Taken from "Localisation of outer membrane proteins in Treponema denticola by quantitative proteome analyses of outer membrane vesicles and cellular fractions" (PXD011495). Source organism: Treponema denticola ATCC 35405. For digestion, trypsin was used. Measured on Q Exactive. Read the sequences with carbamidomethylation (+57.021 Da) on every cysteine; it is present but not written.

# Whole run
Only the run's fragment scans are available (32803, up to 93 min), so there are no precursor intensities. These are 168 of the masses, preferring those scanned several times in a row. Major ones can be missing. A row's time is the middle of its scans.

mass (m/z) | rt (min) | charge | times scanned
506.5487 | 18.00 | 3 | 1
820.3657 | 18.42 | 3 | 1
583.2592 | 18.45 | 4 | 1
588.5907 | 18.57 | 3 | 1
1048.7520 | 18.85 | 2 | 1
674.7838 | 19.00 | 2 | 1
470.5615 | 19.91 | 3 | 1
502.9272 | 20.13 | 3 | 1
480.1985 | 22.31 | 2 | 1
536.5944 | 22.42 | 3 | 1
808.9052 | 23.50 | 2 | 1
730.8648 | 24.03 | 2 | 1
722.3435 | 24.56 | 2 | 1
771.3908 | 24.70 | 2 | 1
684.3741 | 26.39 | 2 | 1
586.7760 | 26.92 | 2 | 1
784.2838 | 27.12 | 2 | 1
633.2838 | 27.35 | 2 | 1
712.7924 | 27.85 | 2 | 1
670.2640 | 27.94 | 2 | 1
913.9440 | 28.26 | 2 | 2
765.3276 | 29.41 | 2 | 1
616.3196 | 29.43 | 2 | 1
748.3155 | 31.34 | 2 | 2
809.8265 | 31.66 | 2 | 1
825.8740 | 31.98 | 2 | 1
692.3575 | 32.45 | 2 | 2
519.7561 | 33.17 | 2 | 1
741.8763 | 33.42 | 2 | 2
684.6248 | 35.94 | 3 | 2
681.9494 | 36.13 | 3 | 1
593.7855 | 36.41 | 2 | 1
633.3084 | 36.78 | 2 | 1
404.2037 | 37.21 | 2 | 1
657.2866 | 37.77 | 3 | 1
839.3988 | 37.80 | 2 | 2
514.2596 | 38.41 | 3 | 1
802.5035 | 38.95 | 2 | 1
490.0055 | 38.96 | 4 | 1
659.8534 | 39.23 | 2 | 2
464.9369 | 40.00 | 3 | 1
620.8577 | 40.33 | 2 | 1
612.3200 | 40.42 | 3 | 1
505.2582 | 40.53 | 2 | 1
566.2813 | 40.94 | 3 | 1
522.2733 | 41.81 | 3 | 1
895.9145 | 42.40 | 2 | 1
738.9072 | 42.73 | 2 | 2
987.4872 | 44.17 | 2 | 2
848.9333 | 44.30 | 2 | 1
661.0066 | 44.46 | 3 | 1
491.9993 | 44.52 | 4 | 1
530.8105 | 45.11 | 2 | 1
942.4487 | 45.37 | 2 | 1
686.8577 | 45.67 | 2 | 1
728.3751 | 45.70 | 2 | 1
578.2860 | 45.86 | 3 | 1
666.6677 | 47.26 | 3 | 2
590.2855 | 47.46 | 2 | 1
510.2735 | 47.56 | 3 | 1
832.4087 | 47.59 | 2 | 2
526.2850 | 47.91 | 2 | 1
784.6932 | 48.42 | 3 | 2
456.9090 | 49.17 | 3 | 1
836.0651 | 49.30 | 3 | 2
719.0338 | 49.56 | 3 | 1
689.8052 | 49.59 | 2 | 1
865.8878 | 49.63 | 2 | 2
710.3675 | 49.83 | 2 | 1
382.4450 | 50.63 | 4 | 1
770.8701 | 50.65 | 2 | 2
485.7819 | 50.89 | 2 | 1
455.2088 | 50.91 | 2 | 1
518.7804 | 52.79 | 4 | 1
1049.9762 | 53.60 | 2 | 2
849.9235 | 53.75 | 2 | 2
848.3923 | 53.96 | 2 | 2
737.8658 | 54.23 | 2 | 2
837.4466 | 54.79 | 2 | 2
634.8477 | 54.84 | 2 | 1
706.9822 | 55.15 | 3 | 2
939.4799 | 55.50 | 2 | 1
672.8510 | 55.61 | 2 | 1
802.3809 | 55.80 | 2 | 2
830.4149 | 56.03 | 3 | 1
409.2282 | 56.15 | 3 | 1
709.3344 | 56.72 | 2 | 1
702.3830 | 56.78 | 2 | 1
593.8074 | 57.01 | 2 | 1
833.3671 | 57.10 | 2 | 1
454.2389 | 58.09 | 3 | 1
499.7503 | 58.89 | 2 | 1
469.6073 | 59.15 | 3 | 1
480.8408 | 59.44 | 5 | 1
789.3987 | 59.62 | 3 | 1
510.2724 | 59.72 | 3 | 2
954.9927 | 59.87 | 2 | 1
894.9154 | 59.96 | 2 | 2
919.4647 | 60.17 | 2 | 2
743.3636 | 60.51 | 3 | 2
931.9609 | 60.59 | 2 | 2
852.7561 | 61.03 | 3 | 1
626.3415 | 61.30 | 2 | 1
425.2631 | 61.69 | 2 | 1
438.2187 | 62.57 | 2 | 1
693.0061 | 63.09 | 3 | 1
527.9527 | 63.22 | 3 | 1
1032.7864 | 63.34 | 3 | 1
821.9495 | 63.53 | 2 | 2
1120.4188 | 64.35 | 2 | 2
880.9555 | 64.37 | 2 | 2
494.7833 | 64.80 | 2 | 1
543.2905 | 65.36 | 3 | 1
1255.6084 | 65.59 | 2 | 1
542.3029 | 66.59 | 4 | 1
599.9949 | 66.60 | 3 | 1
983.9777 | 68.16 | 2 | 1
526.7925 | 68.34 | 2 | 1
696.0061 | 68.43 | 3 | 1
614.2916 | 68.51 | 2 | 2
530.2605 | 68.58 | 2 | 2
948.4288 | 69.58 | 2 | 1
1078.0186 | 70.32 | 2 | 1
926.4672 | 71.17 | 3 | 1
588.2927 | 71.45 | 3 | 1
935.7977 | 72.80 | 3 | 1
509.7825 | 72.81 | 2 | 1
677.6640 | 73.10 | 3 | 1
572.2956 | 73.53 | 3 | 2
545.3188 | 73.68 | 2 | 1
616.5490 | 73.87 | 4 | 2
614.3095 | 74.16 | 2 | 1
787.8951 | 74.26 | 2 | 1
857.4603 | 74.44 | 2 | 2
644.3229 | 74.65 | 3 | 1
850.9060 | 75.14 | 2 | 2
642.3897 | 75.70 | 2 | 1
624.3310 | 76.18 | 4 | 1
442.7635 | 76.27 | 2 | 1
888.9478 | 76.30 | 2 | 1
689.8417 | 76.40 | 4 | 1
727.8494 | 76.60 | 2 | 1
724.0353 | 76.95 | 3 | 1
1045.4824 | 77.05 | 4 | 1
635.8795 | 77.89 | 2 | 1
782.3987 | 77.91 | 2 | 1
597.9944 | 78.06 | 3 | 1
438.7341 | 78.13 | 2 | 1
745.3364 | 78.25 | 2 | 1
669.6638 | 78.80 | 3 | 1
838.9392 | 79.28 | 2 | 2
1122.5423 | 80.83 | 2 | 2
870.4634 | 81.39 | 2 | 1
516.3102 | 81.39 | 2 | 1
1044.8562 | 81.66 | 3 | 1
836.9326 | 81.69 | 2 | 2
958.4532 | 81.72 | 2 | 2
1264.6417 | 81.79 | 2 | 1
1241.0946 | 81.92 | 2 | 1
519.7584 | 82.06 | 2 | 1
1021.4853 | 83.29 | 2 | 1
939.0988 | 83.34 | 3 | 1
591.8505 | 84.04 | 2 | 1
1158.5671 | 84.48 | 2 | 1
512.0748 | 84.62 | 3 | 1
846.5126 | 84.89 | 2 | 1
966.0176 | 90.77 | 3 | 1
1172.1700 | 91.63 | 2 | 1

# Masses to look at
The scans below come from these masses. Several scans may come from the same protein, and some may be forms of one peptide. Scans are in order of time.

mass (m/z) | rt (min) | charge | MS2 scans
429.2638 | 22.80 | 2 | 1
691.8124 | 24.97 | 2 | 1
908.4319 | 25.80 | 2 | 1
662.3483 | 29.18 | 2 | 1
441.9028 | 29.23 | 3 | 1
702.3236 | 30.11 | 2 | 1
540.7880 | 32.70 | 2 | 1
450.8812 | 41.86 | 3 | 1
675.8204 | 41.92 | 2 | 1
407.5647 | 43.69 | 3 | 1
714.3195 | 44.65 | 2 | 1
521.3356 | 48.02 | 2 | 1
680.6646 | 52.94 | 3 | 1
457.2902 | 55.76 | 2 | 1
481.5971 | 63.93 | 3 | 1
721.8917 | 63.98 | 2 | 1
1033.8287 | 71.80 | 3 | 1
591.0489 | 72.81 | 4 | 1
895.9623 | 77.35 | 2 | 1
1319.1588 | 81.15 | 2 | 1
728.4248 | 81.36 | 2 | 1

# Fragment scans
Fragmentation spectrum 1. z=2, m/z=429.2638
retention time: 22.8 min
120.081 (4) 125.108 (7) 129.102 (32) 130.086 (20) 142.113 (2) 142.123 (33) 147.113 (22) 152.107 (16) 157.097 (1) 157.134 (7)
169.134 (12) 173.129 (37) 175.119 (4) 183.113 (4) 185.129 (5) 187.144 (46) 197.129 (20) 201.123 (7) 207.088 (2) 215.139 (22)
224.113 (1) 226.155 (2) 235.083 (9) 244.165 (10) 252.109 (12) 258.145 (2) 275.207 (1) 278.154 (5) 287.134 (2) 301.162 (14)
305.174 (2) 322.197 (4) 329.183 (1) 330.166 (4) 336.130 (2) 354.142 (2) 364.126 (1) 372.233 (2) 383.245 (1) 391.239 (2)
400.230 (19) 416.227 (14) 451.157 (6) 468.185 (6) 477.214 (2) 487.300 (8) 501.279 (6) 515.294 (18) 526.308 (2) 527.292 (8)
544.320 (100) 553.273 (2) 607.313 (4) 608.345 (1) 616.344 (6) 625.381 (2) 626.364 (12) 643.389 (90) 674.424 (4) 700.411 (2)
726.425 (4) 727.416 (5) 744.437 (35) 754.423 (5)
Suggested sequence: LTVGSRPK
Conf.: near certain
Matched peaks: 544.320 = y5 | 643.389 = y6 | 187.144 = a2 | 173.129 = internal-TV-CO | 744.437 = y7 | 129.102 = y1-H2O | 147.113 = y1 | 215.139 = b2 | 130.086 = y1-NH3 | 197.129 = b2-H2O | 400.230 = internal-VGSR | 301.162 = internal-GSR | 626.364 = y6-NH3 | 244.165 = y2 | 527.292 = y5-NH3 | 487.300 = y4 | 201.123 = internal-TV | 727.416 = y7-NH3 | 322.197 = y6^2 | 183.113 = internal-TV-H2O | 726.425 = y7-H2O | 526.308 = y5-H2O | 226.155 = y2-H2O | 258.145 = internal-TVG | 625.381 = y6-H2O | 383.245 = y3-NH3 | 157.097 = internal-VG

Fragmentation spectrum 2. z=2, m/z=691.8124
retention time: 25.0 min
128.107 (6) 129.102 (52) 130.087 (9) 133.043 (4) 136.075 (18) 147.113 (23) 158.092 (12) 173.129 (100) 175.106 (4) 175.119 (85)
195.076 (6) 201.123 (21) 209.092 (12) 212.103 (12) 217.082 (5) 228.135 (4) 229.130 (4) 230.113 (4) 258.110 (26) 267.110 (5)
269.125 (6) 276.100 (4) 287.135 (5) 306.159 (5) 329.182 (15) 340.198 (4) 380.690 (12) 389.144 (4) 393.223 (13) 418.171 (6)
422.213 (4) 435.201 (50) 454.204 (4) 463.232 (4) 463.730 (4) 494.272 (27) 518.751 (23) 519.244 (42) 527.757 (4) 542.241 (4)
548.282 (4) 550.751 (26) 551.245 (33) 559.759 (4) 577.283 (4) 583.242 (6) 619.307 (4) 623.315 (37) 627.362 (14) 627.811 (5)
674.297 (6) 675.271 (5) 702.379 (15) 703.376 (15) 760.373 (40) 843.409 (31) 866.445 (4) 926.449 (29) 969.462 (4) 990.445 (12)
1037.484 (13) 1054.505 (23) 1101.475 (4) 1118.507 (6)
Suggested sequence: TVQM(+15.99)M(+15.99)HETFAR
Conf.: near certain
Matched peaks: 173.129 = a2 | 175.119 = y1 | 760.373 = y6 | 623.315 = y5 | 843.409 = y7-CH4SO | 494.272 = y4 | 201.123 = b2 | 329.182 = b3 | 393.223 = y3 | 158.092 = y1-NH3 | 380.690 = y6^2 | 990.445 = y8-CH4SO | 1118.507 = y9-CH4SO | 583.242 = y9-NH3^2 | 454.204 = y7^2 | 229.130 = y2-NH3

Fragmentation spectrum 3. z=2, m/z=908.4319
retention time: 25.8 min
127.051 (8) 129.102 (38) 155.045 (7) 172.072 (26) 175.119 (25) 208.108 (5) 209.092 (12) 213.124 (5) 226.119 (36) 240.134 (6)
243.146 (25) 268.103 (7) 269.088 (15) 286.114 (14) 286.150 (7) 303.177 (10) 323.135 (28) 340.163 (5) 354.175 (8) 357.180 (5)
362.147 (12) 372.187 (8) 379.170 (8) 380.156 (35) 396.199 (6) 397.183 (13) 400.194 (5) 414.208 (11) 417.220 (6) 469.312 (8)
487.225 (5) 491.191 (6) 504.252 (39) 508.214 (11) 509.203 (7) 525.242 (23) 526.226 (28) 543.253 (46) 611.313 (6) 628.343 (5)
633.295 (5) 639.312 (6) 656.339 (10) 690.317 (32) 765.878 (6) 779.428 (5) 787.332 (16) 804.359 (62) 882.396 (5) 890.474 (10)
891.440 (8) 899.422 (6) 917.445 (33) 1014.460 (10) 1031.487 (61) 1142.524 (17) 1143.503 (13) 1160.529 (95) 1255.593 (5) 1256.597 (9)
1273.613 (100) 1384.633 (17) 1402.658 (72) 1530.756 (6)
Suggested sequence: GNNKEIENINGESNQR
Conf.: near certain
Matched peaks: 1273.613 = y11 | 1160.529 = y10 | 1402.658 = y12 | 804.359 = y7 | 1031.487 = y9 | 543.253 = b5 | 504.252 = y4 | 917.445 = y8 | 690.317 = y6 | 526.226 = b5-NH3 | 172.072 = b2 | 175.119 = y1 | 243.146 = internal-NK | 525.242 = b5-H2O | 1142.524 = y10-H2O | 1384.633 = y12-H2O | 787.332 = y7-NH3 | 269.088 = b3-NH3 | 286.114 = b3 | 397.183 = b4-NH3 | 1143.503 = y10-NH3 | 414.208 = b4 | 656.339 = b6 | 1014.460 = y9-NH3 | 303.177 = y2 | 1256.597 = y11-NH3 | 372.187 = internal-NKE | 354.175 = internal-NKE-H2O | 286.150 = y2-NH3 | 268.103 = b3-H2O | 155.045 = b2-NH3 | 899.422 = b8 | 417.220 = y3 | 765.878 = y13^2 | 1530.756 = y13 | 639.312 = b6-NH3 | 396.199 = b4-H2O | 633.295 = y5 | 487.225 = y4-NH3 | 882.396 = b8-NH3 | 1255.593 = y11-H2O | 628.343 = a6 | 400.194 = y3-NH3 | 357.180 = internal-IEN

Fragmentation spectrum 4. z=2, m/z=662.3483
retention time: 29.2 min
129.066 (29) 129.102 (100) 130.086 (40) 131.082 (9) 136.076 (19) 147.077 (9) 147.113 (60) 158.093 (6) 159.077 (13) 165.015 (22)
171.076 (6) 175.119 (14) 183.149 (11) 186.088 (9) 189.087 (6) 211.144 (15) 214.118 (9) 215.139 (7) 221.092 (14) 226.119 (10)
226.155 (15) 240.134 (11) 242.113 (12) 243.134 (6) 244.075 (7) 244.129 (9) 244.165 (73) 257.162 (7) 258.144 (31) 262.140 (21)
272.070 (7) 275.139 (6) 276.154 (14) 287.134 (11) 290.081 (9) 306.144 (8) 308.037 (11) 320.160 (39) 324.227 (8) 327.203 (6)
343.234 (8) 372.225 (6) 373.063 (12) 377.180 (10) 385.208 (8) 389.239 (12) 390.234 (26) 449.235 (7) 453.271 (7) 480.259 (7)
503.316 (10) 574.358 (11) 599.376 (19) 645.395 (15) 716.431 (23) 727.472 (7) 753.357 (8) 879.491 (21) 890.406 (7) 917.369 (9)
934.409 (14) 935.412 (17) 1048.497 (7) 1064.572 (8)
Suggested sequence: ASTGQYAAAIKDK
Conf.: near certain
Matched peaks: 129.102 = y1-H2O | 147.113 = y1 | 130.086 = y1-NH3 | 390.234 = y3 | 716.431 = y7 | 879.491 = y8 | 262.140 = y2 | 136.076 = imm. Y | 645.395 = y6 | 159.077 = b2 | 242.113 = b3-H2O | 287.134 = internal-TGQ | 574.358 = y5 | 377.180 = internal-YAAA | 503.316 = y4 | 244.129 = y2-H2O | 131.082 = a2 | 214.118 = internal-AAA | 1064.572 = y10 | 306.144 = internal-YAA | 327.203 = internal-AAAI | 372.225 = y3-H2O

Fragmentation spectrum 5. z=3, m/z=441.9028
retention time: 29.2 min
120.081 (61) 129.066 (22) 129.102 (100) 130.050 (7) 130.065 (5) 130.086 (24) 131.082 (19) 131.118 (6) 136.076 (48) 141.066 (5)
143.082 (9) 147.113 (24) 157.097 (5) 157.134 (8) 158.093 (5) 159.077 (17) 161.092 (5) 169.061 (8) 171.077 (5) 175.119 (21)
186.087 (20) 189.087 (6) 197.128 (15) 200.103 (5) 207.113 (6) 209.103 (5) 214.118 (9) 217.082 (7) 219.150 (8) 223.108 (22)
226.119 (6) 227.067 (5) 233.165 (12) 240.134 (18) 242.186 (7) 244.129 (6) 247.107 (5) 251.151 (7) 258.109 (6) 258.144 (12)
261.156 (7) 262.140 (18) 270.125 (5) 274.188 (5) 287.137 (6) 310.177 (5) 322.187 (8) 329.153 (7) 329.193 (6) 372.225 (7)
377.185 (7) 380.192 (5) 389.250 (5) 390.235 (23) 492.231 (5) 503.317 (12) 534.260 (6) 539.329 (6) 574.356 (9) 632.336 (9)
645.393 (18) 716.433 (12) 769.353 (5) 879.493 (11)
The same neutral mass as scan 4, at another charge and at about the same time. Shared peaks include scan 4's y1, y2, y3, y4, y5, y6, y7 and y8.
Suggested sequence: ASTGQYAAAIKDK
Conf.: near certain
Matched peaks: 129.102 = y1-H2O | 136.076 = imm. Y | 130.086 = y1-NH3 | 147.113 = y1 | 390.235 = y3 | 131.082 = a2 | 262.140 = y2 | 645.393 = y6 | 159.077 = b2 | 716.433 = y7 | 503.317 = y4 | 879.493 = y8 | 214.118 = internal-AAA | 574.356 = y5 | 377.185 = internal-YAAA | 372.225 = y3-H2O | 287.137 = internal-TGQ | 244.129 = y2-H2O | 141.066 = b2-H2O

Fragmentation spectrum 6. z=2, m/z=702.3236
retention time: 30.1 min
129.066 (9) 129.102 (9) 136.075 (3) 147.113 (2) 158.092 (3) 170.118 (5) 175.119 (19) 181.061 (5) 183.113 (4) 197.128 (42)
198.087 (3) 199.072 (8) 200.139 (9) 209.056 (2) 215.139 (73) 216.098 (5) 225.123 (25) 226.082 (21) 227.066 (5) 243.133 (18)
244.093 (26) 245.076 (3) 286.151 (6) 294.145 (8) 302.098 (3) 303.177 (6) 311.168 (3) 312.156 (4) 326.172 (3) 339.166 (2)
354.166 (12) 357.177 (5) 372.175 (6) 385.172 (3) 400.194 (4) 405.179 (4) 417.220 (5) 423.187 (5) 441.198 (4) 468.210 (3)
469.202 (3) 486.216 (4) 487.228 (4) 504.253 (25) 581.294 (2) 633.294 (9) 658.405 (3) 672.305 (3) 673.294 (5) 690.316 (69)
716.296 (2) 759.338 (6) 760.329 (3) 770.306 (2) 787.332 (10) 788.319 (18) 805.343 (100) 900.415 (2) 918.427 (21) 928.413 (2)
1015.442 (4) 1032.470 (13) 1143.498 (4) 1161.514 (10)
Compared with scan 3, the neutral mass is about 412.22 Da lighter. Shared peaks include scan 3's y1, y2, y3, y4, y5 and y6.
Suggested sequence: EIENIN(+0.98)GESNQR
Conf.: near certain
Matched peaks: 805.343 = y7 | 215.139 = a2 | 690.316 = y6 | 244.093 = internal-EN | 504.253 = y4 | 225.123 = b2-H2O | 226.082 = internal-EN-H2O | 918.427 = y8 | 175.119 = y1 | 788.319 = y7-NH3 | 243.133 = b2 | 1032.470 = y9 | 354.166 = b3-H2O | 787.332 = y7-H2O | 1161.514 = y10 | 633.294 = y5 | 286.151 = y2-NH3 | 303.177 = y2 | 372.175 = b3 | 417.220 = y3 | 357.177 = internal-IEN | 216.098 = internal-EN-CO | 673.294 = y6-NH3 | 400.194 = y3-NH3 | 487.228 = y4-NH3 | 486.216 = b4 | 1143.498 = y10-H2O | 1015.442 = y9-NH3 | 468.210 = b4-H2O | 158.092 = y1-NH3 | 302.098 = internal-N(+0.98)GE | 672.305 = y6-H2O | 339.166 = internal-IEN-H2O | 900.415 = y8-H2O | 581.294 = b5-H2O

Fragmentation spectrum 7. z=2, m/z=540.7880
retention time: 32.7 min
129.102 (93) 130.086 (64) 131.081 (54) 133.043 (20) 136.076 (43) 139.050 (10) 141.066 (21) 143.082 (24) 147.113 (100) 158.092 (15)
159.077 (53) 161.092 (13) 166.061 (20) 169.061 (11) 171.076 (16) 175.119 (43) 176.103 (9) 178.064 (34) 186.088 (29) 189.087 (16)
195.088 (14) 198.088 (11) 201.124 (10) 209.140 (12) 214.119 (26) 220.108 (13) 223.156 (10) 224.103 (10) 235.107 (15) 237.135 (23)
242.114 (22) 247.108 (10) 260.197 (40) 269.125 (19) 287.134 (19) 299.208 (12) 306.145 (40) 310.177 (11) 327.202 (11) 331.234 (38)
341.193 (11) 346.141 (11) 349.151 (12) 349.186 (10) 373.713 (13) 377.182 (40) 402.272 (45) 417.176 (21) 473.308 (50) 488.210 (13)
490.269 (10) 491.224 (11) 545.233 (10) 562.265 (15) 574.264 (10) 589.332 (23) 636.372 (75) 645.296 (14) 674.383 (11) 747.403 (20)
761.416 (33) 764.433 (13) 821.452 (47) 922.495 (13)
Compared with scan 4, the neutral mass is about 243.12 Da lighter. Shared peaks include scan 4's b2 and y1. Shifted by that mass: that scan's y4 to 260.197 (y2 here), y5 to 331.234 (y3 here), y6 to 402.272 (y4 here), y7 to 473.308 (y5 here), y8 to 636.372 (y6 here).
Suggested sequence: ASTGQYAAAIK
Conf.: near certain
Matched peaks: 147.113 = y1 | 129.102 = y1-H2O | 636.372 = y6 | 130.086 = y1-NH3 | 131.081 = a2 | 159.077 = b2 | 473.308 = y5 | 821.452 = y8 | 402.272 = y4 | 136.076 = imm. Y | 260.197 = y2 | 377.182 = internal-YAAA | 306.145 = internal-YAA | 331.234 = y3 | 186.088 = internal-GQ | 214.119 = internal-AAA | 143.082 = internal-AA | 242.114 = b3-H2O | 141.066 = b2-H2O | 747.403 = y7-NH3 | 269.125 = internal-TGQ-H2O | 287.134 = internal-TGQ | 171.076 = internal-ST-H2O | 189.087 = internal-ST | 158.092 = internal-GQ-CO | 235.107 = internal-YA | 161.092 = internal-ST-CO | 764.433 = y7 | 922.495 = y9 | 349.151 = internal-GQY | 310.177 = y6-NH3^2 | 327.202 = internal-AAAI

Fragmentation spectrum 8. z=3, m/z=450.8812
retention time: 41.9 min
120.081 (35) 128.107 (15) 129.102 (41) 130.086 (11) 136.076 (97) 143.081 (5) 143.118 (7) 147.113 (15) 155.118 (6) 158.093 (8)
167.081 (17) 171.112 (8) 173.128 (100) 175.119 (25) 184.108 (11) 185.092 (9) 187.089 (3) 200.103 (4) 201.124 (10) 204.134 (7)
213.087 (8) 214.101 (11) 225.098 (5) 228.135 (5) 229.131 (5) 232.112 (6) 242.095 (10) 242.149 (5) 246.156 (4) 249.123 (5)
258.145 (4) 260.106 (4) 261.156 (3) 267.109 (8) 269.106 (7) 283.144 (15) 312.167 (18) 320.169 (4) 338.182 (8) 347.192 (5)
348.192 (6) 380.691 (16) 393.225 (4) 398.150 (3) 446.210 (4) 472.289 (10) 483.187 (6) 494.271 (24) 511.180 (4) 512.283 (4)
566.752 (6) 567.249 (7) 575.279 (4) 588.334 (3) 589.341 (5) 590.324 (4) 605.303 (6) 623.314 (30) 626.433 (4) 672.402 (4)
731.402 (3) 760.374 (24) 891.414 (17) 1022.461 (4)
Compared with scan 2, the neutral mass is about 31.99 Da lighter. The peaks in common include that scan's b2, y1, y3, y4, y5, y6 and y6^2.
Suggested sequence: TVQMMHETFAR
Conf.: near certain
Matched peaks: 173.128 = a2 | 120.081 = imm. F | 623.314 = y5 | 175.119 = y1 | 760.374 = y6 | 494.271 = y4 | 891.414 = y7 | 380.691 = y6^2 | 201.124 = b2 | 158.093 = y1-NH3 | 267.109 = internal-HE | 567.249 = y9-NH3^2 | 269.106 = internal-MH | 566.752 = y9-H2O^2 | 605.303 = y5-H2O | 232.112 = internal-QM-CO | 228.135 = internal-VQ | 249.123 = internal-TF | 229.131 = y2-NH3 | 1022.461 = y8 | 246.156 = y2 | 260.106 = internal-QM | 393.225 = y3 | 446.210 = y7^2 | 398.150 = internal-MHE

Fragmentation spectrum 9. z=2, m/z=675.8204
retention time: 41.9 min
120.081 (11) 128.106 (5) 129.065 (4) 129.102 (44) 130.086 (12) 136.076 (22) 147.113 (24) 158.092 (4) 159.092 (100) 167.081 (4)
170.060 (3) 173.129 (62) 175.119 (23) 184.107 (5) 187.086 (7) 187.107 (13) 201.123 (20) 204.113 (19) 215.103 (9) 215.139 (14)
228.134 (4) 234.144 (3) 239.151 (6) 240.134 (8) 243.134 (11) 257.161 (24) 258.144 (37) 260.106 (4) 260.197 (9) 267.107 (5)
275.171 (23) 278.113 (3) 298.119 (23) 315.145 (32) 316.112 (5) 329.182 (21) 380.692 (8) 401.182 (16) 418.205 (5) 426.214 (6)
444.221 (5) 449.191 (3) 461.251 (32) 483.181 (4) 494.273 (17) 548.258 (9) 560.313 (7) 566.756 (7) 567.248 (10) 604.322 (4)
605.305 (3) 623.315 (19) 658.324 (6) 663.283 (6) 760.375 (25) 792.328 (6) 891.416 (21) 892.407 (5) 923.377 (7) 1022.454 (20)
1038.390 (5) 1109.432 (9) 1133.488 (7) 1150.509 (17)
The same neutral mass as scan 8, in a different charge state and at about the same time. Shared peaks include that scan's b2, y1, y4, y5, y6, y6^2, y7 and y8.
Suggested sequence: TVQMMHETFAR
Conf.: near certain
Matched peaks: 173.129 = a2 | 760.375 = y6 | 175.119 = y1 | 891.416 = y7 | 329.182 = b3 | 1022.454 = y8 | 201.123 = b2 | 623.315 = y5 | 494.273 = y4 | 1150.509 = y9 | 120.081 = imm. F | 567.248 = y9-NH3^2 | 380.692 = y6^2 | 1133.488 = y9-NH3 | 566.756 = y9-H2O^2 | 158.092 = y1-NH3 | 605.305 = y5-H2O

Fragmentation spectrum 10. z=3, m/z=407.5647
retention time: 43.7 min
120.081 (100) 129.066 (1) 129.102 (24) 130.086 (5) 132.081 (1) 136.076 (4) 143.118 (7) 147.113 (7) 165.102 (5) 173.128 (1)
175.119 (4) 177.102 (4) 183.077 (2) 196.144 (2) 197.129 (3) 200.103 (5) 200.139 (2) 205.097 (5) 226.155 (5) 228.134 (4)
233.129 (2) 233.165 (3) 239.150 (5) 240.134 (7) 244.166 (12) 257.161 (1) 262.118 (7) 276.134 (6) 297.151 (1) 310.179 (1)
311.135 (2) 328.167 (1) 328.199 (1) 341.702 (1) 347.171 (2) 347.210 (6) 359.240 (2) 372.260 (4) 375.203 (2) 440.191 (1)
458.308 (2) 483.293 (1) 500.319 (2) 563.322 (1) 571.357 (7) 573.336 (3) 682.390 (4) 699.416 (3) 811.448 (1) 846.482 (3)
Suggested sequence: FGGIFQAQKPK
Conf.: near certain
Matched peaks: 120.081 = imm. F | 129.102 = y1-H2O | 244.166 = y2 | 571.357 = y5 | 262.118 = b3 | 147.113 = y1 | 347.210 = a4 | 276.134 = internal-FQ | 226.155 = y2-H2O | 200.103 = internal-QA | 205.097 = b2 | 130.086 = y1-NH3 | 372.260 = y3 | 228.134 = internal-GGI | 682.390 = y6-NH3 | 177.102 = a2 | 699.416 = y6 | 846.482 = y7 | 375.203 = b4 | 347.171 = internal-FQA | 500.319 = y4 | 483.293 = y4-NH3 | 257.161 = internal-QK | 328.199 = internal-AQK | 341.702 = y6-NH3^2

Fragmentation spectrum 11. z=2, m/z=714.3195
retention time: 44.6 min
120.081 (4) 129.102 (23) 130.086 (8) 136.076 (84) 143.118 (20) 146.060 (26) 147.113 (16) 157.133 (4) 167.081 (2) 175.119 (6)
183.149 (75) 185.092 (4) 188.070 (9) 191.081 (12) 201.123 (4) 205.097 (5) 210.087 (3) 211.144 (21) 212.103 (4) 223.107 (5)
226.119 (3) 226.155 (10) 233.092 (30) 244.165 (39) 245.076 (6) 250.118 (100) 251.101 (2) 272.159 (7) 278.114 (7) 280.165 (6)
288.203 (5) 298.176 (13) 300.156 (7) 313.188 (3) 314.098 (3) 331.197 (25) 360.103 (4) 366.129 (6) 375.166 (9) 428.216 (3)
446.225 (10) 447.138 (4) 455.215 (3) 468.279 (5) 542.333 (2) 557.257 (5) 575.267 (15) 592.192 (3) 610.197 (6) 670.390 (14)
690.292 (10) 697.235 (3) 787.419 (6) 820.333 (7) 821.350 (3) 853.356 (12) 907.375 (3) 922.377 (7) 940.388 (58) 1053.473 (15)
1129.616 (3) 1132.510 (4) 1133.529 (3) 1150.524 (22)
Suggested sequence: NYPISYDEDSPK
Conf.: near certain
Matched peaks: 250.118 = a2 | 136.076 = imm. Y | 183.149 = internal-PI-CO | 940.388 = y8 | 244.165 = y2 | 233.092 = internal-SY-H2O | 331.197 = y3 | 129.102 = y1-H2O | 1150.524 = y10 | 211.144 = internal-PI | 147.113 = y1 | 575.267 = y5 | 1053.473 = y9 | 298.176 = internal-PIS | 446.225 = y4 | 690.292 = y6 | 226.155 = y2-H2O | 375.166 = b3 | 130.086 = y1-NH3 | 922.377 = y8-H2O | 278.114 = b2 | 280.165 = internal-PIS-H2O | 366.129 = internal-SYD | 245.076 = internal-DE | 557.257 = y5-H2O | 223.107 = internal-SY-CO | 1132.510 = y10-H2O | 360.103 = internal-DED | 201.123 = internal-IS | 185.092 = internal-SP | 447.138 = internal-DEDS | 428.216 = y4-H2O | 313.188 = y3-H2O | 167.081 = internal-SP-H2O | 251.101 = internal-SY

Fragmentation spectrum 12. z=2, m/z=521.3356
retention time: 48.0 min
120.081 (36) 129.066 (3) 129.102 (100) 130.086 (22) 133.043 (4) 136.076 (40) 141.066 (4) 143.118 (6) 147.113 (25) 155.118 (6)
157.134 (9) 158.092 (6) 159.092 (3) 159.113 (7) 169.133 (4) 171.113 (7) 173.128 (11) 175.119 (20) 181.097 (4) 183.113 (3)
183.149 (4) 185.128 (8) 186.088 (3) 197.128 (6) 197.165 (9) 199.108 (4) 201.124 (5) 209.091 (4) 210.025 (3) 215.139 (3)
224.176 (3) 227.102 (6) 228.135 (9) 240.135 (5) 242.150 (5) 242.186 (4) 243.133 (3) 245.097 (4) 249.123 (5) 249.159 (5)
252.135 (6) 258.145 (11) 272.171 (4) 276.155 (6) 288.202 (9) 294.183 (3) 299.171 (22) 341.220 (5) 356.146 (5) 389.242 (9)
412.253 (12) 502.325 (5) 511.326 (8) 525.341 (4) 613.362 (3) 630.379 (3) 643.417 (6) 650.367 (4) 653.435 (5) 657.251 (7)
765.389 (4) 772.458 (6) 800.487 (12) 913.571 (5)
Suggested sequence: KLAVQILEK
Conf.: near certain
Matched peaks: 129.102 = y1-H2O | 147.113 = y1 | 130.086 = y1-NH3 | 800.487 = y7 | 258.145 = y2-H2O | 389.242 = y3 | 276.155 = y2 | 502.325 = y4 | 913.571 = y8 | 653.435 = b6 | 242.186 = b2 | 224.176 = b2-H2O | 630.379 = y5 | 613.362 = y5-NH3

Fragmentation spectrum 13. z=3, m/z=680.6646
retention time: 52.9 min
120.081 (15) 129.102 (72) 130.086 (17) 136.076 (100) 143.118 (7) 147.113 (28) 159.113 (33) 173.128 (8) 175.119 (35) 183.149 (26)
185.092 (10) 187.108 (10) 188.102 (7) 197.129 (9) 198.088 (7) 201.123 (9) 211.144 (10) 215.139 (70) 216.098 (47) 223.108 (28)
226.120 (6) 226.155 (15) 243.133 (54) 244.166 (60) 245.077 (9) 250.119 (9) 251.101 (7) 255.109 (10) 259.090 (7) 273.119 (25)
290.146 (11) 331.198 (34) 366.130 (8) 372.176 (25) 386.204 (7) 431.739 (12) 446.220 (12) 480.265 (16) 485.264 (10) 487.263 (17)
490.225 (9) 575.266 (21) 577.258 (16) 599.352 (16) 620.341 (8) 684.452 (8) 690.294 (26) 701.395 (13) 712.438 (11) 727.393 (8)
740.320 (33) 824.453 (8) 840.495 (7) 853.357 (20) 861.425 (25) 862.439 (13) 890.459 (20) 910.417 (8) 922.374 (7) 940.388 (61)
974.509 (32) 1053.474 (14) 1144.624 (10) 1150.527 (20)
Against scan 11, this peptide measures about 612.35 Da heavier. The peaks in common include scan 11's y2, y3, y4, y5, y6, y8, y9 and y10. Moved by the same mass: that scan's b2 to 890.459 (b7 here).
Suggested sequence: LEEIKNYPISYDEDSPK
Conf.: near certain
Matched peaks: 136.076 = imm. Y | 129.102 = y1-H2O | 215.139 = a2 | 940.388 = y8 | 244.166 = y2 | 243.133 = b2 | 331.198 = y3 | 223.108 = internal-SY-CO | 147.113 = y1 | 183.149 = internal-PI-CO | 690.294 = y6 | 372.176 = b3 | 575.266 = y5 | 890.459 = b7 | 1150.527 = y10 | 853.357 = y7 | 130.086 = y1-NH3 | 226.155 = y2-H2O | 1053.474 = y9 | 446.220 = y4 | 185.092 = internal-SP | 485.264 = b4 | 211.144 = internal-PI | 245.077 = internal-DE | 201.123 = internal-IS | 727.393 = b6 | 173.128 = internal-IS-CO | 366.130 = internal-SYD | 251.101 = internal-SY | 259.090 = internal-EE | 922.374 = y8-H2O
Another precursor seems to contribute: IRELSIQSSNGIYSAEDR/3 at m/z 680.01, with 175.119 = y1 | 290.146 = y2 | 490.225 = y4 | 577.258 = y5 | 599.352 = b5 | 712.438 = b6 | 740.320 = y6 | 840.495 = b7

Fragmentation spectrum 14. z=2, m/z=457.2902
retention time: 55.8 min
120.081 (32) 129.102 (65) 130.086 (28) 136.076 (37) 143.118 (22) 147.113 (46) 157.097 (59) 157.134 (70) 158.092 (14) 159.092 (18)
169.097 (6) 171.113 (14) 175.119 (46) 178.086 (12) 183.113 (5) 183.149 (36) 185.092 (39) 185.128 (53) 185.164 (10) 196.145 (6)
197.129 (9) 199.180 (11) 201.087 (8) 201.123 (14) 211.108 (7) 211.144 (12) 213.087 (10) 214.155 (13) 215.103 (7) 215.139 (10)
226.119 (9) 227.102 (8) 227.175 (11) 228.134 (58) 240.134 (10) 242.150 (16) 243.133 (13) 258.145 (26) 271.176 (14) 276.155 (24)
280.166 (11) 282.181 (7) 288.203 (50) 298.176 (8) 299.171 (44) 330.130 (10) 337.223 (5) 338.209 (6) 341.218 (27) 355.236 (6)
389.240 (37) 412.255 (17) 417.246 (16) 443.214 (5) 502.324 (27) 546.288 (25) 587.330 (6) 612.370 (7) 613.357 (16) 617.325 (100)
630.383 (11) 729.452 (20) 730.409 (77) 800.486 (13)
Against scan 12, this peptide measures about 128.09 Da lighter. The peaks in common include that scan's y1, y2, y3, y4, y5 and y7.
Suggested sequence: LAVQILEK
Conf.: near certain
Matched peaks: 157.134 = a2 | 129.102 = y1-H2O | 185.128 = b2 | 147.113 = y1 | 299.171 = internal-AVQ | 389.240 = y3 | 130.086 = y1-NH3 | 502.324 = y4 | 341.218 = internal-VQI | 258.145 = y2-H2O | 276.155 = y2 | 729.452 = y6 | 412.255 = b4 | 613.357 = y5-NH3 | 800.486 = y7 | 630.383 = y5 | 612.370 = y5-H2O | 355.236 = internal-QIL

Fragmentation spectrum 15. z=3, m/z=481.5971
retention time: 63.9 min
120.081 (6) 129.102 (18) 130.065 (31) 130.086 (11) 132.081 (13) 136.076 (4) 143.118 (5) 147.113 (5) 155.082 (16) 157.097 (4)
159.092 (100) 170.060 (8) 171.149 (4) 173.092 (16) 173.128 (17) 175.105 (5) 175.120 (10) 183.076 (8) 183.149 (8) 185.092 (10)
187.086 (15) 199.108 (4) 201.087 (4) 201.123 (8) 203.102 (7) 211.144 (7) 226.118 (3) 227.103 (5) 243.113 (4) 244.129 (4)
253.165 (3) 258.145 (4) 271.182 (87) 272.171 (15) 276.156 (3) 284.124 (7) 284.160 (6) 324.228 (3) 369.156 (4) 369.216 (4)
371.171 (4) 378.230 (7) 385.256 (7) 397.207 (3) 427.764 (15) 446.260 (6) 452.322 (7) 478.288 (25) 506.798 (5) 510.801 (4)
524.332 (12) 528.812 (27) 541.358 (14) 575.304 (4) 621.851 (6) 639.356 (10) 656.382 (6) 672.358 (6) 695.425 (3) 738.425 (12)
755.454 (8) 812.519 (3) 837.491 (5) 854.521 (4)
Suggested sequence: EAWTTVVDLRPR
Conf.: near certain
Matched peaks: 159.092 = imm. W | 271.182 = y4^2 | 528.812 = y9^2 | 478.288 = y8^2 | 173.128 = internal-TV-CO | 173.092 = a2 | 272.171 = y2 | 427.764 = y7^2 | 541.358 = y4 | 524.332 = y4-NH3 | 738.425 = y6-NH3 | 175.120 = y1 | 185.092 = internal-TT-H2O | 639.356 = y5-NH3 | 183.076 = b2-H2O | 201.123 = internal-TV | 755.454 = y6 | 203.102 = internal-TT | 378.230 = y6^2 | 656.382 = y5 | 621.851 = y10^2 | 837.491 = y7-NH3 | 854.521 = y7 | 369.156 = b3-H2O | 201.087 = b2

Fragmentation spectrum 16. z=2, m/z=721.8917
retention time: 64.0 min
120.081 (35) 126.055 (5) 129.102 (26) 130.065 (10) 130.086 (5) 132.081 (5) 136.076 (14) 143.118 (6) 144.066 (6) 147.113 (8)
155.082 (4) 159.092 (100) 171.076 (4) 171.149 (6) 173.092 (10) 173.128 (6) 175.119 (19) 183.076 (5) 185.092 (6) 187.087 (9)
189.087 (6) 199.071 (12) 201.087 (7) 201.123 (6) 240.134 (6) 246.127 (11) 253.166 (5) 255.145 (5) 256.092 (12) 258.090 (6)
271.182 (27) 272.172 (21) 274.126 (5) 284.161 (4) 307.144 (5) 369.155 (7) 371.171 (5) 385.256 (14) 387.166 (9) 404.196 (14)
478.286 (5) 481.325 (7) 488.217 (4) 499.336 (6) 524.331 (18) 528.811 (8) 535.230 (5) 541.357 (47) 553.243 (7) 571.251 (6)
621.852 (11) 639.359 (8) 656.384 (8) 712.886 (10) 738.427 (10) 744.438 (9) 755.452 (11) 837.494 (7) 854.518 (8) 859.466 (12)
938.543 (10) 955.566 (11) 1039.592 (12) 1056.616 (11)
Same neutral mass as scan 15, in a different charge state and at about the same time. Shared peaks include that scan's y2, y4, y5, y6, y7, y8^2, y9^2 and y10^2.
Suggested sequence: EAWTTVVDLRPR
Conf.: near certain
Matched peaks: 159.092 = imm. W | 541.357 = y4 | 272.172 = y2 | 175.119 = y1 | 524.331 = y4-NH3 | 1039.592 = y9-NH3 | 755.452 = y6 | 621.852 = y10^2 | 955.566 = y8 | 1056.616 = y9 | 738.427 = y6-NH3 | 712.886 = precursor-H2O^2 | 938.543 = y8-NH3 | 173.092 = a2 | 387.166 = b3 | 639.359 = y5-NH3 | 528.811 = y9^2 | 656.384 = y5 | 854.518 = y7 | 837.494 = y7-NH3 | 201.087 = b2 | 369.155 = b3-H2O | 173.128 = internal-TV-CO | 571.251 = b5-H2O | 201.123 = internal-TV | 478.286 = y8^2 | 255.145 = y2-NH3 | 183.076 = b2-H2O | 488.217 = b4

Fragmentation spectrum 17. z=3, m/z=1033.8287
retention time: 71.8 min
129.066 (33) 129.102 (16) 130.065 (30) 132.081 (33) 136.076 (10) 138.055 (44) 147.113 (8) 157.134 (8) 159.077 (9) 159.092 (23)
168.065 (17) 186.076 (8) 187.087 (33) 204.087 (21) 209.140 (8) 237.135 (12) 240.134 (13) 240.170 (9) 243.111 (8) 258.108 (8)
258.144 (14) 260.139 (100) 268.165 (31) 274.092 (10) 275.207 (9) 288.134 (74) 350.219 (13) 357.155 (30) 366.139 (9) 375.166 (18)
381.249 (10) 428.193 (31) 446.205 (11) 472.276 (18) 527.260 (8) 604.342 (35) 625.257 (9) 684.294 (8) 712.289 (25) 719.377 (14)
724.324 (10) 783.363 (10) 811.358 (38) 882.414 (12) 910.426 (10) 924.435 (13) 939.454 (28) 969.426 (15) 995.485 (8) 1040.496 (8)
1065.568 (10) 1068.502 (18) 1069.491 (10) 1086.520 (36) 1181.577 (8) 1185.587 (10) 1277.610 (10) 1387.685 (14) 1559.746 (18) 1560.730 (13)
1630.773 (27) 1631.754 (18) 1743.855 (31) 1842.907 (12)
Suggested sequence: no confident match

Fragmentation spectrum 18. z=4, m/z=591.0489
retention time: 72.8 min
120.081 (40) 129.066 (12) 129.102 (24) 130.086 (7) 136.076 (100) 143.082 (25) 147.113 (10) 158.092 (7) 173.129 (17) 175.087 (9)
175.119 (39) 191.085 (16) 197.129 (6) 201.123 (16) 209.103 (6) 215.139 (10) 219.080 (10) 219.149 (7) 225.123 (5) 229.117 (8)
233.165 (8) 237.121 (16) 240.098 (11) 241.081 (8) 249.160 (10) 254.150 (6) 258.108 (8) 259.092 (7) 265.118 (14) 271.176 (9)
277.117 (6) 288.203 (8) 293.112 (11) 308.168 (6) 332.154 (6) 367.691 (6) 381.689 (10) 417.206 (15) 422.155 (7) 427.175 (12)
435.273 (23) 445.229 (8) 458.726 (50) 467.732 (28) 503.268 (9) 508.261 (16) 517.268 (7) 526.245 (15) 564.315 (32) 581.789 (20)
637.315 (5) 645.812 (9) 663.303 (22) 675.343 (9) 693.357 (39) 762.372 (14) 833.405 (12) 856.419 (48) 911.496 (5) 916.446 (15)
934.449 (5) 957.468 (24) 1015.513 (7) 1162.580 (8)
Suggested sequence: SMAHVHVATVEQLTYEEFIR picked at isotope +1
Conf.: near certain
Matched peaks: 136.076 = imm. Y | 458.726 = b9-H2O^2 | 856.419 = y6 | 120.081 = imm. F | 175.119 = y1 | 693.357 = y5 | 564.315 = y4 | 467.732 = b9^2 | 957.468 = y7 | 435.273 = y3 | 663.303 = b6 | 581.789 = b11^2 | 173.129 = internal-TV-CO | 191.085 = a2 | 508.261 = b10-H2O^2 | 201.123 = internal-TV | 417.206 = b8^2 | 526.245 = b5 | 916.446 = b9-H2O | 762.372 = b7 | 265.118 = internal-TY | 833.405 = b8 | 427.175 = b4 | 293.112 = internal-YE | 240.098 = internal-EQ-H2O | 381.689 = b7^2 | 215.139 = internal-LT | 219.080 = b2 | 645.812 = b12^2 | 675.343 = y5-H2O | 271.176 = y2-NH3 | 288.203 = y2 | 241.081 = internal-EE-H2O | 445.229 = internal-AHVH | 258.108 = internal-EQ | 229.117 = internal-VE | 259.092 = internal-EE | 422.155 = internal-YEE | 517.268 = b10^2 | 1015.513 = b10-H2O | 158.092 = y1-NH3 | 197.129 = internal-LT-H2O | 209.103 = internal-AH | 332.154 = b6^2 | 277.117 = internal-EF | 934.449 = b9

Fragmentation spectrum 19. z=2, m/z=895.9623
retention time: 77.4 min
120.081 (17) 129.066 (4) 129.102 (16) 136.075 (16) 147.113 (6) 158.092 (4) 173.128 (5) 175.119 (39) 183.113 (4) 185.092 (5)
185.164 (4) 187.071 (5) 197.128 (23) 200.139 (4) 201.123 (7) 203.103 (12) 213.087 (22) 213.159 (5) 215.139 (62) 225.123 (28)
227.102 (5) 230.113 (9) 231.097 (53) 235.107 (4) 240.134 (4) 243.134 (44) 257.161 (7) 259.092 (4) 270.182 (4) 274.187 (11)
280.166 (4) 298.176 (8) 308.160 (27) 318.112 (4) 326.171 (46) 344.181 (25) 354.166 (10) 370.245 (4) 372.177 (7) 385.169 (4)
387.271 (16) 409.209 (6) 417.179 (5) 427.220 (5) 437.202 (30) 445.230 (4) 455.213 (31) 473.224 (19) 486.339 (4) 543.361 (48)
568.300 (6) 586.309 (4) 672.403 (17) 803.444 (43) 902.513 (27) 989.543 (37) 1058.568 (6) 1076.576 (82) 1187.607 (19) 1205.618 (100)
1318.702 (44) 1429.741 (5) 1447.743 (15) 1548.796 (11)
Suggested sequence: ELTEIESSVMEGVIVR
Conf.: near certain
Matched peaks: 1205.618 = y11 | 1076.576 = y10 | 215.139 = a2 | 231.097 = internal-TE | 543.361 = y5 | 326.171 = b3-H2O | 243.134 = b2 | 1318.702 = y12 | 803.444 = y7 | 175.119 = y1 | 989.543 = y9 | 455.213 = b4-H2O | 225.123 = b2-H2O | 902.513 = y8 | 344.181 = b3 | 213.087 = internal-TE-H2O | 473.224 = b4 | 1187.607 = y11-H2O | 672.403 = y6 | 387.271 = y3 | 1447.743 = y13 | 203.103 = internal-TE-CO | 1548.796 = y14 | 274.187 = y2 | 354.166 = internal-EIE-H2O | 372.177 = internal-EIE | 257.161 = y2-NH3 | 568.300 = b5-H2O | 1058.568 = y10-H2O | 213.159 = internal-VI | 1429.741 = y13-H2O | 187.071 = internal-EG | 417.179 = internal-VMEG | 318.112 = internal-MEG | 370.245 = y3-NH3 | 445.230 = a4 | 158.092 = y1-NH3 | 486.339 = y4 | 270.182 = internal-GVI | 185.164 = internal-VI-CO | 586.309 = b5

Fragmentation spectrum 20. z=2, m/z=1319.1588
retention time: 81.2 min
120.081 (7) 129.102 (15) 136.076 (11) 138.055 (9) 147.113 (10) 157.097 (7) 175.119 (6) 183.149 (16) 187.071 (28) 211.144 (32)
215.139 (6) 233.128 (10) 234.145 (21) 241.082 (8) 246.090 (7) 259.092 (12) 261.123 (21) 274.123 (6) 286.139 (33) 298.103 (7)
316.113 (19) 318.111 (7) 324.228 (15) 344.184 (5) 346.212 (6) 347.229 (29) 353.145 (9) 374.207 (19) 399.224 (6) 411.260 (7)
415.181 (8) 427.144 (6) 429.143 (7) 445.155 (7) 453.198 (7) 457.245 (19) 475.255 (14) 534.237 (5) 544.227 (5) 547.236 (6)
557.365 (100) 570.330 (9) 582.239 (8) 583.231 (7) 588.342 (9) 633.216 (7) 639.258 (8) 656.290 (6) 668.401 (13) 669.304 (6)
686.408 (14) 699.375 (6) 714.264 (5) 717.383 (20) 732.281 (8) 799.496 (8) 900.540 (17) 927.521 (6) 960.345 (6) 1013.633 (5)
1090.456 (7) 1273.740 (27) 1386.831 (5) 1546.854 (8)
Suggested sequence: VGEEEGMMNICLPYITLEPIISK picked at isotope +1
Conf.: near certain
Matched peaks: 557.365 = y5 | 286.139 = b3 | 211.144 = internal-LP | 347.229 = y3 | 187.071 = internal-GE | 1273.740 = y11 | 261.123 = internal-PY | 234.145 = y2 | 717.383 = internal-PYITLE | 316.113 = internal-GEE | 374.207 = internal-LPY | 900.540 = y8 | 183.149 = internal-LP-CO | 324.228 = internal-PII | 129.102 = a2 | 475.255 = internal-PYIT | 686.408 = y6 | 668.401 = y6-H2O | 259.092 = internal-EE | 136.076 = imm. Y | 147.113 = y1 | 233.128 = internal-PY-CO | 588.342 = internal-PYITL | 415.181 = b4 | 799.496 = y7 | 732.281 = b7 | 241.082 = internal-EE-H2O | 1546.854 = y13 | 246.090 = internal-MN | 445.155 = internal-GEEE | 1090.456 = b10 | 318.111 = internal-EGM | 583.231 = b6-H2O | 411.260 = internal-PIIS | 298.103 = internal-GEE-H2O | 157.097 = b2 | 274.123 = internal-IC | 960.345 = b9-NH3 | 215.139 = internal-IT | 544.227 = b5 | 1013.633 = y9 | 1386.831 = y12 | 534.237 = internal-CLPY | 344.184 = internal-TLE

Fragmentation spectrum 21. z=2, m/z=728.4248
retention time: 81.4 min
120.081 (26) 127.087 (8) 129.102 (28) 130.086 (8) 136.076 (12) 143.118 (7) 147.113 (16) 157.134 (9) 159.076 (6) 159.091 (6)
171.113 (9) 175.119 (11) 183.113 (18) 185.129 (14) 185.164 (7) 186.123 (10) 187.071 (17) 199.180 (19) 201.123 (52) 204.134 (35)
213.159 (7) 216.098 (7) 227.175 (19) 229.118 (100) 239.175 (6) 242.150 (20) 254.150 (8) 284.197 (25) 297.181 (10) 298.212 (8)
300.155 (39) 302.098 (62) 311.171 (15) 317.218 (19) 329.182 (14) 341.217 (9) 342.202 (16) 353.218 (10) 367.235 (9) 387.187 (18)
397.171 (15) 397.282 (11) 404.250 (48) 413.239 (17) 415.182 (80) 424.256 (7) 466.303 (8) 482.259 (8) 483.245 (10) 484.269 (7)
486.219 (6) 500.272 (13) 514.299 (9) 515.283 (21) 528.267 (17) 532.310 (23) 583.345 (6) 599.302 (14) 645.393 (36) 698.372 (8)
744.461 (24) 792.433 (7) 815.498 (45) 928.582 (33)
Suggested sequence: IDADILAVLQSLGK
Conf.: near certain
Matched peaks: 229.118 = b2 | 415.182 = b4 | 302.098 = internal-DAD | 201.123 = a2 | 404.250 = y4 | 815.498 = y8 | 300.155 = b3 | 645.393 = y6 | 204.134 = y2 | 928.582 = y9 | 129.102 = y1-H2O | 284.197 = internal-LAV | 744.461 = y7 | 532.310 = y5 | 515.283 = y5-NH3 | 242.150 = internal-LQ | 227.175 = internal-IL | 199.180 = internal-IL-CO | 317.218 = y3 | 387.187 = a4 | 413.239 = internal-ADIL | 528.267 = b5 | 187.071 = internal-DA | 342.202 = internal-DIL | 147.113 = y1 | 311.171 = internal-LQS-H2O | 397.171 = b4-H2O | 329.182 = internal-LQS | 185.129 = internal-LA | 500.272 = a5 | 397.282 = internal-ILAV | 186.123 = y2-H2O | 171.113 = internal-AV | 514.299 = y5-H2O | 157.134 = internal-LA-CO | 341.217 = internal-VLQ | 130.086 = y1-NH3 | 298.212 = internal-ILA | 143.118 = internal-AV-CO | 216.098 = internal-QS | 213.159 = internal-VL | 185.164 = internal-VL-CO | 159.076 = internal-DA-CO

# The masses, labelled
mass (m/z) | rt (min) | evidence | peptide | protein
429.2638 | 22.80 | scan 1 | LTVGSRPK | fliM
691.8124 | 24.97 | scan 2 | TVQM(+15.99)M(+15.99)HETFAR | fliM
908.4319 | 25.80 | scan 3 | GNNKEIENINGESNQR | Uncharacterized protein (Q73N86)
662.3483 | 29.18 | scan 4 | ASTGQYAAAIKDK | fliM
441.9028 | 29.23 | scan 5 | ASTGQYAAAIKDK | fliM
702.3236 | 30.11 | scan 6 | EIENIN(+0.98)GESNQR | Uncharacterized protein (Q73N86)
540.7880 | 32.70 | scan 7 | ASTGQYAAAIK | fliM
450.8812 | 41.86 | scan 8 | TVQMMHETFAR | fliM
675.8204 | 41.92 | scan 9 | TVQMMHETFAR | fliM
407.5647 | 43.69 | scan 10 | FGGIFQAQKPK | Uncharacterized protein (Q73N86)
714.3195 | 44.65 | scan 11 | NYPISYDEDSPK | Uncharacterized protein (Q73LQ6)
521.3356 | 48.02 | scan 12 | KLAVQILEK | fliM
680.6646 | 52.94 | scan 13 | LEEIKNYPISYDEDSPK | Uncharacterized protein (Q73LQ6)
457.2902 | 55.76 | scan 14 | LAVQILEK | fliM
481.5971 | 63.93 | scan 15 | EAWTTVVDLRPR | fliM
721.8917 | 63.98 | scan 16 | EAWTTVVDLRPR | fliM
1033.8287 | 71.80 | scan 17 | unknown | -
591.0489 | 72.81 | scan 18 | SMAHVHVATVEQLTYEEFIR picked at isotope +1 | fliM
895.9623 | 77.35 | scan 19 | ELTEIESSVMEGVIVR | fliM
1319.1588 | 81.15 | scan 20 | VGEEEGMMNICLPYITLEPIISK picked at isotope +1 | fliM
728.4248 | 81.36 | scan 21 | IDADILAVLQSLGK | Uncharacterized protein (Q73LQ6)

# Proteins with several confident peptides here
- Scans 1, 2, 4, 5, 7, 8, 9, 12, 14, 15, 16, 18, 19 and 20: 10 peptides of Flagellar motor switch protein FliM (fliM, F7IW30). These scans cover residues 54-64, 76-95, 144-159, 166-177, 206-228, 241-253, 297-304 and 315-323 of its 344 residues.
- Scans 3, 6 and 10: 3 peptides of Uncharacterized protein (TDE_1269, Q73N86). These scans cover residues 39-49 and 83-98 of its 229 residues.
- Scans 11, 13 and 21: 3 peptides of Uncharacterized protein (TDE_1806, Q73LQ6). These scans cover residues 12-28 and 58-71 of its 90 residues.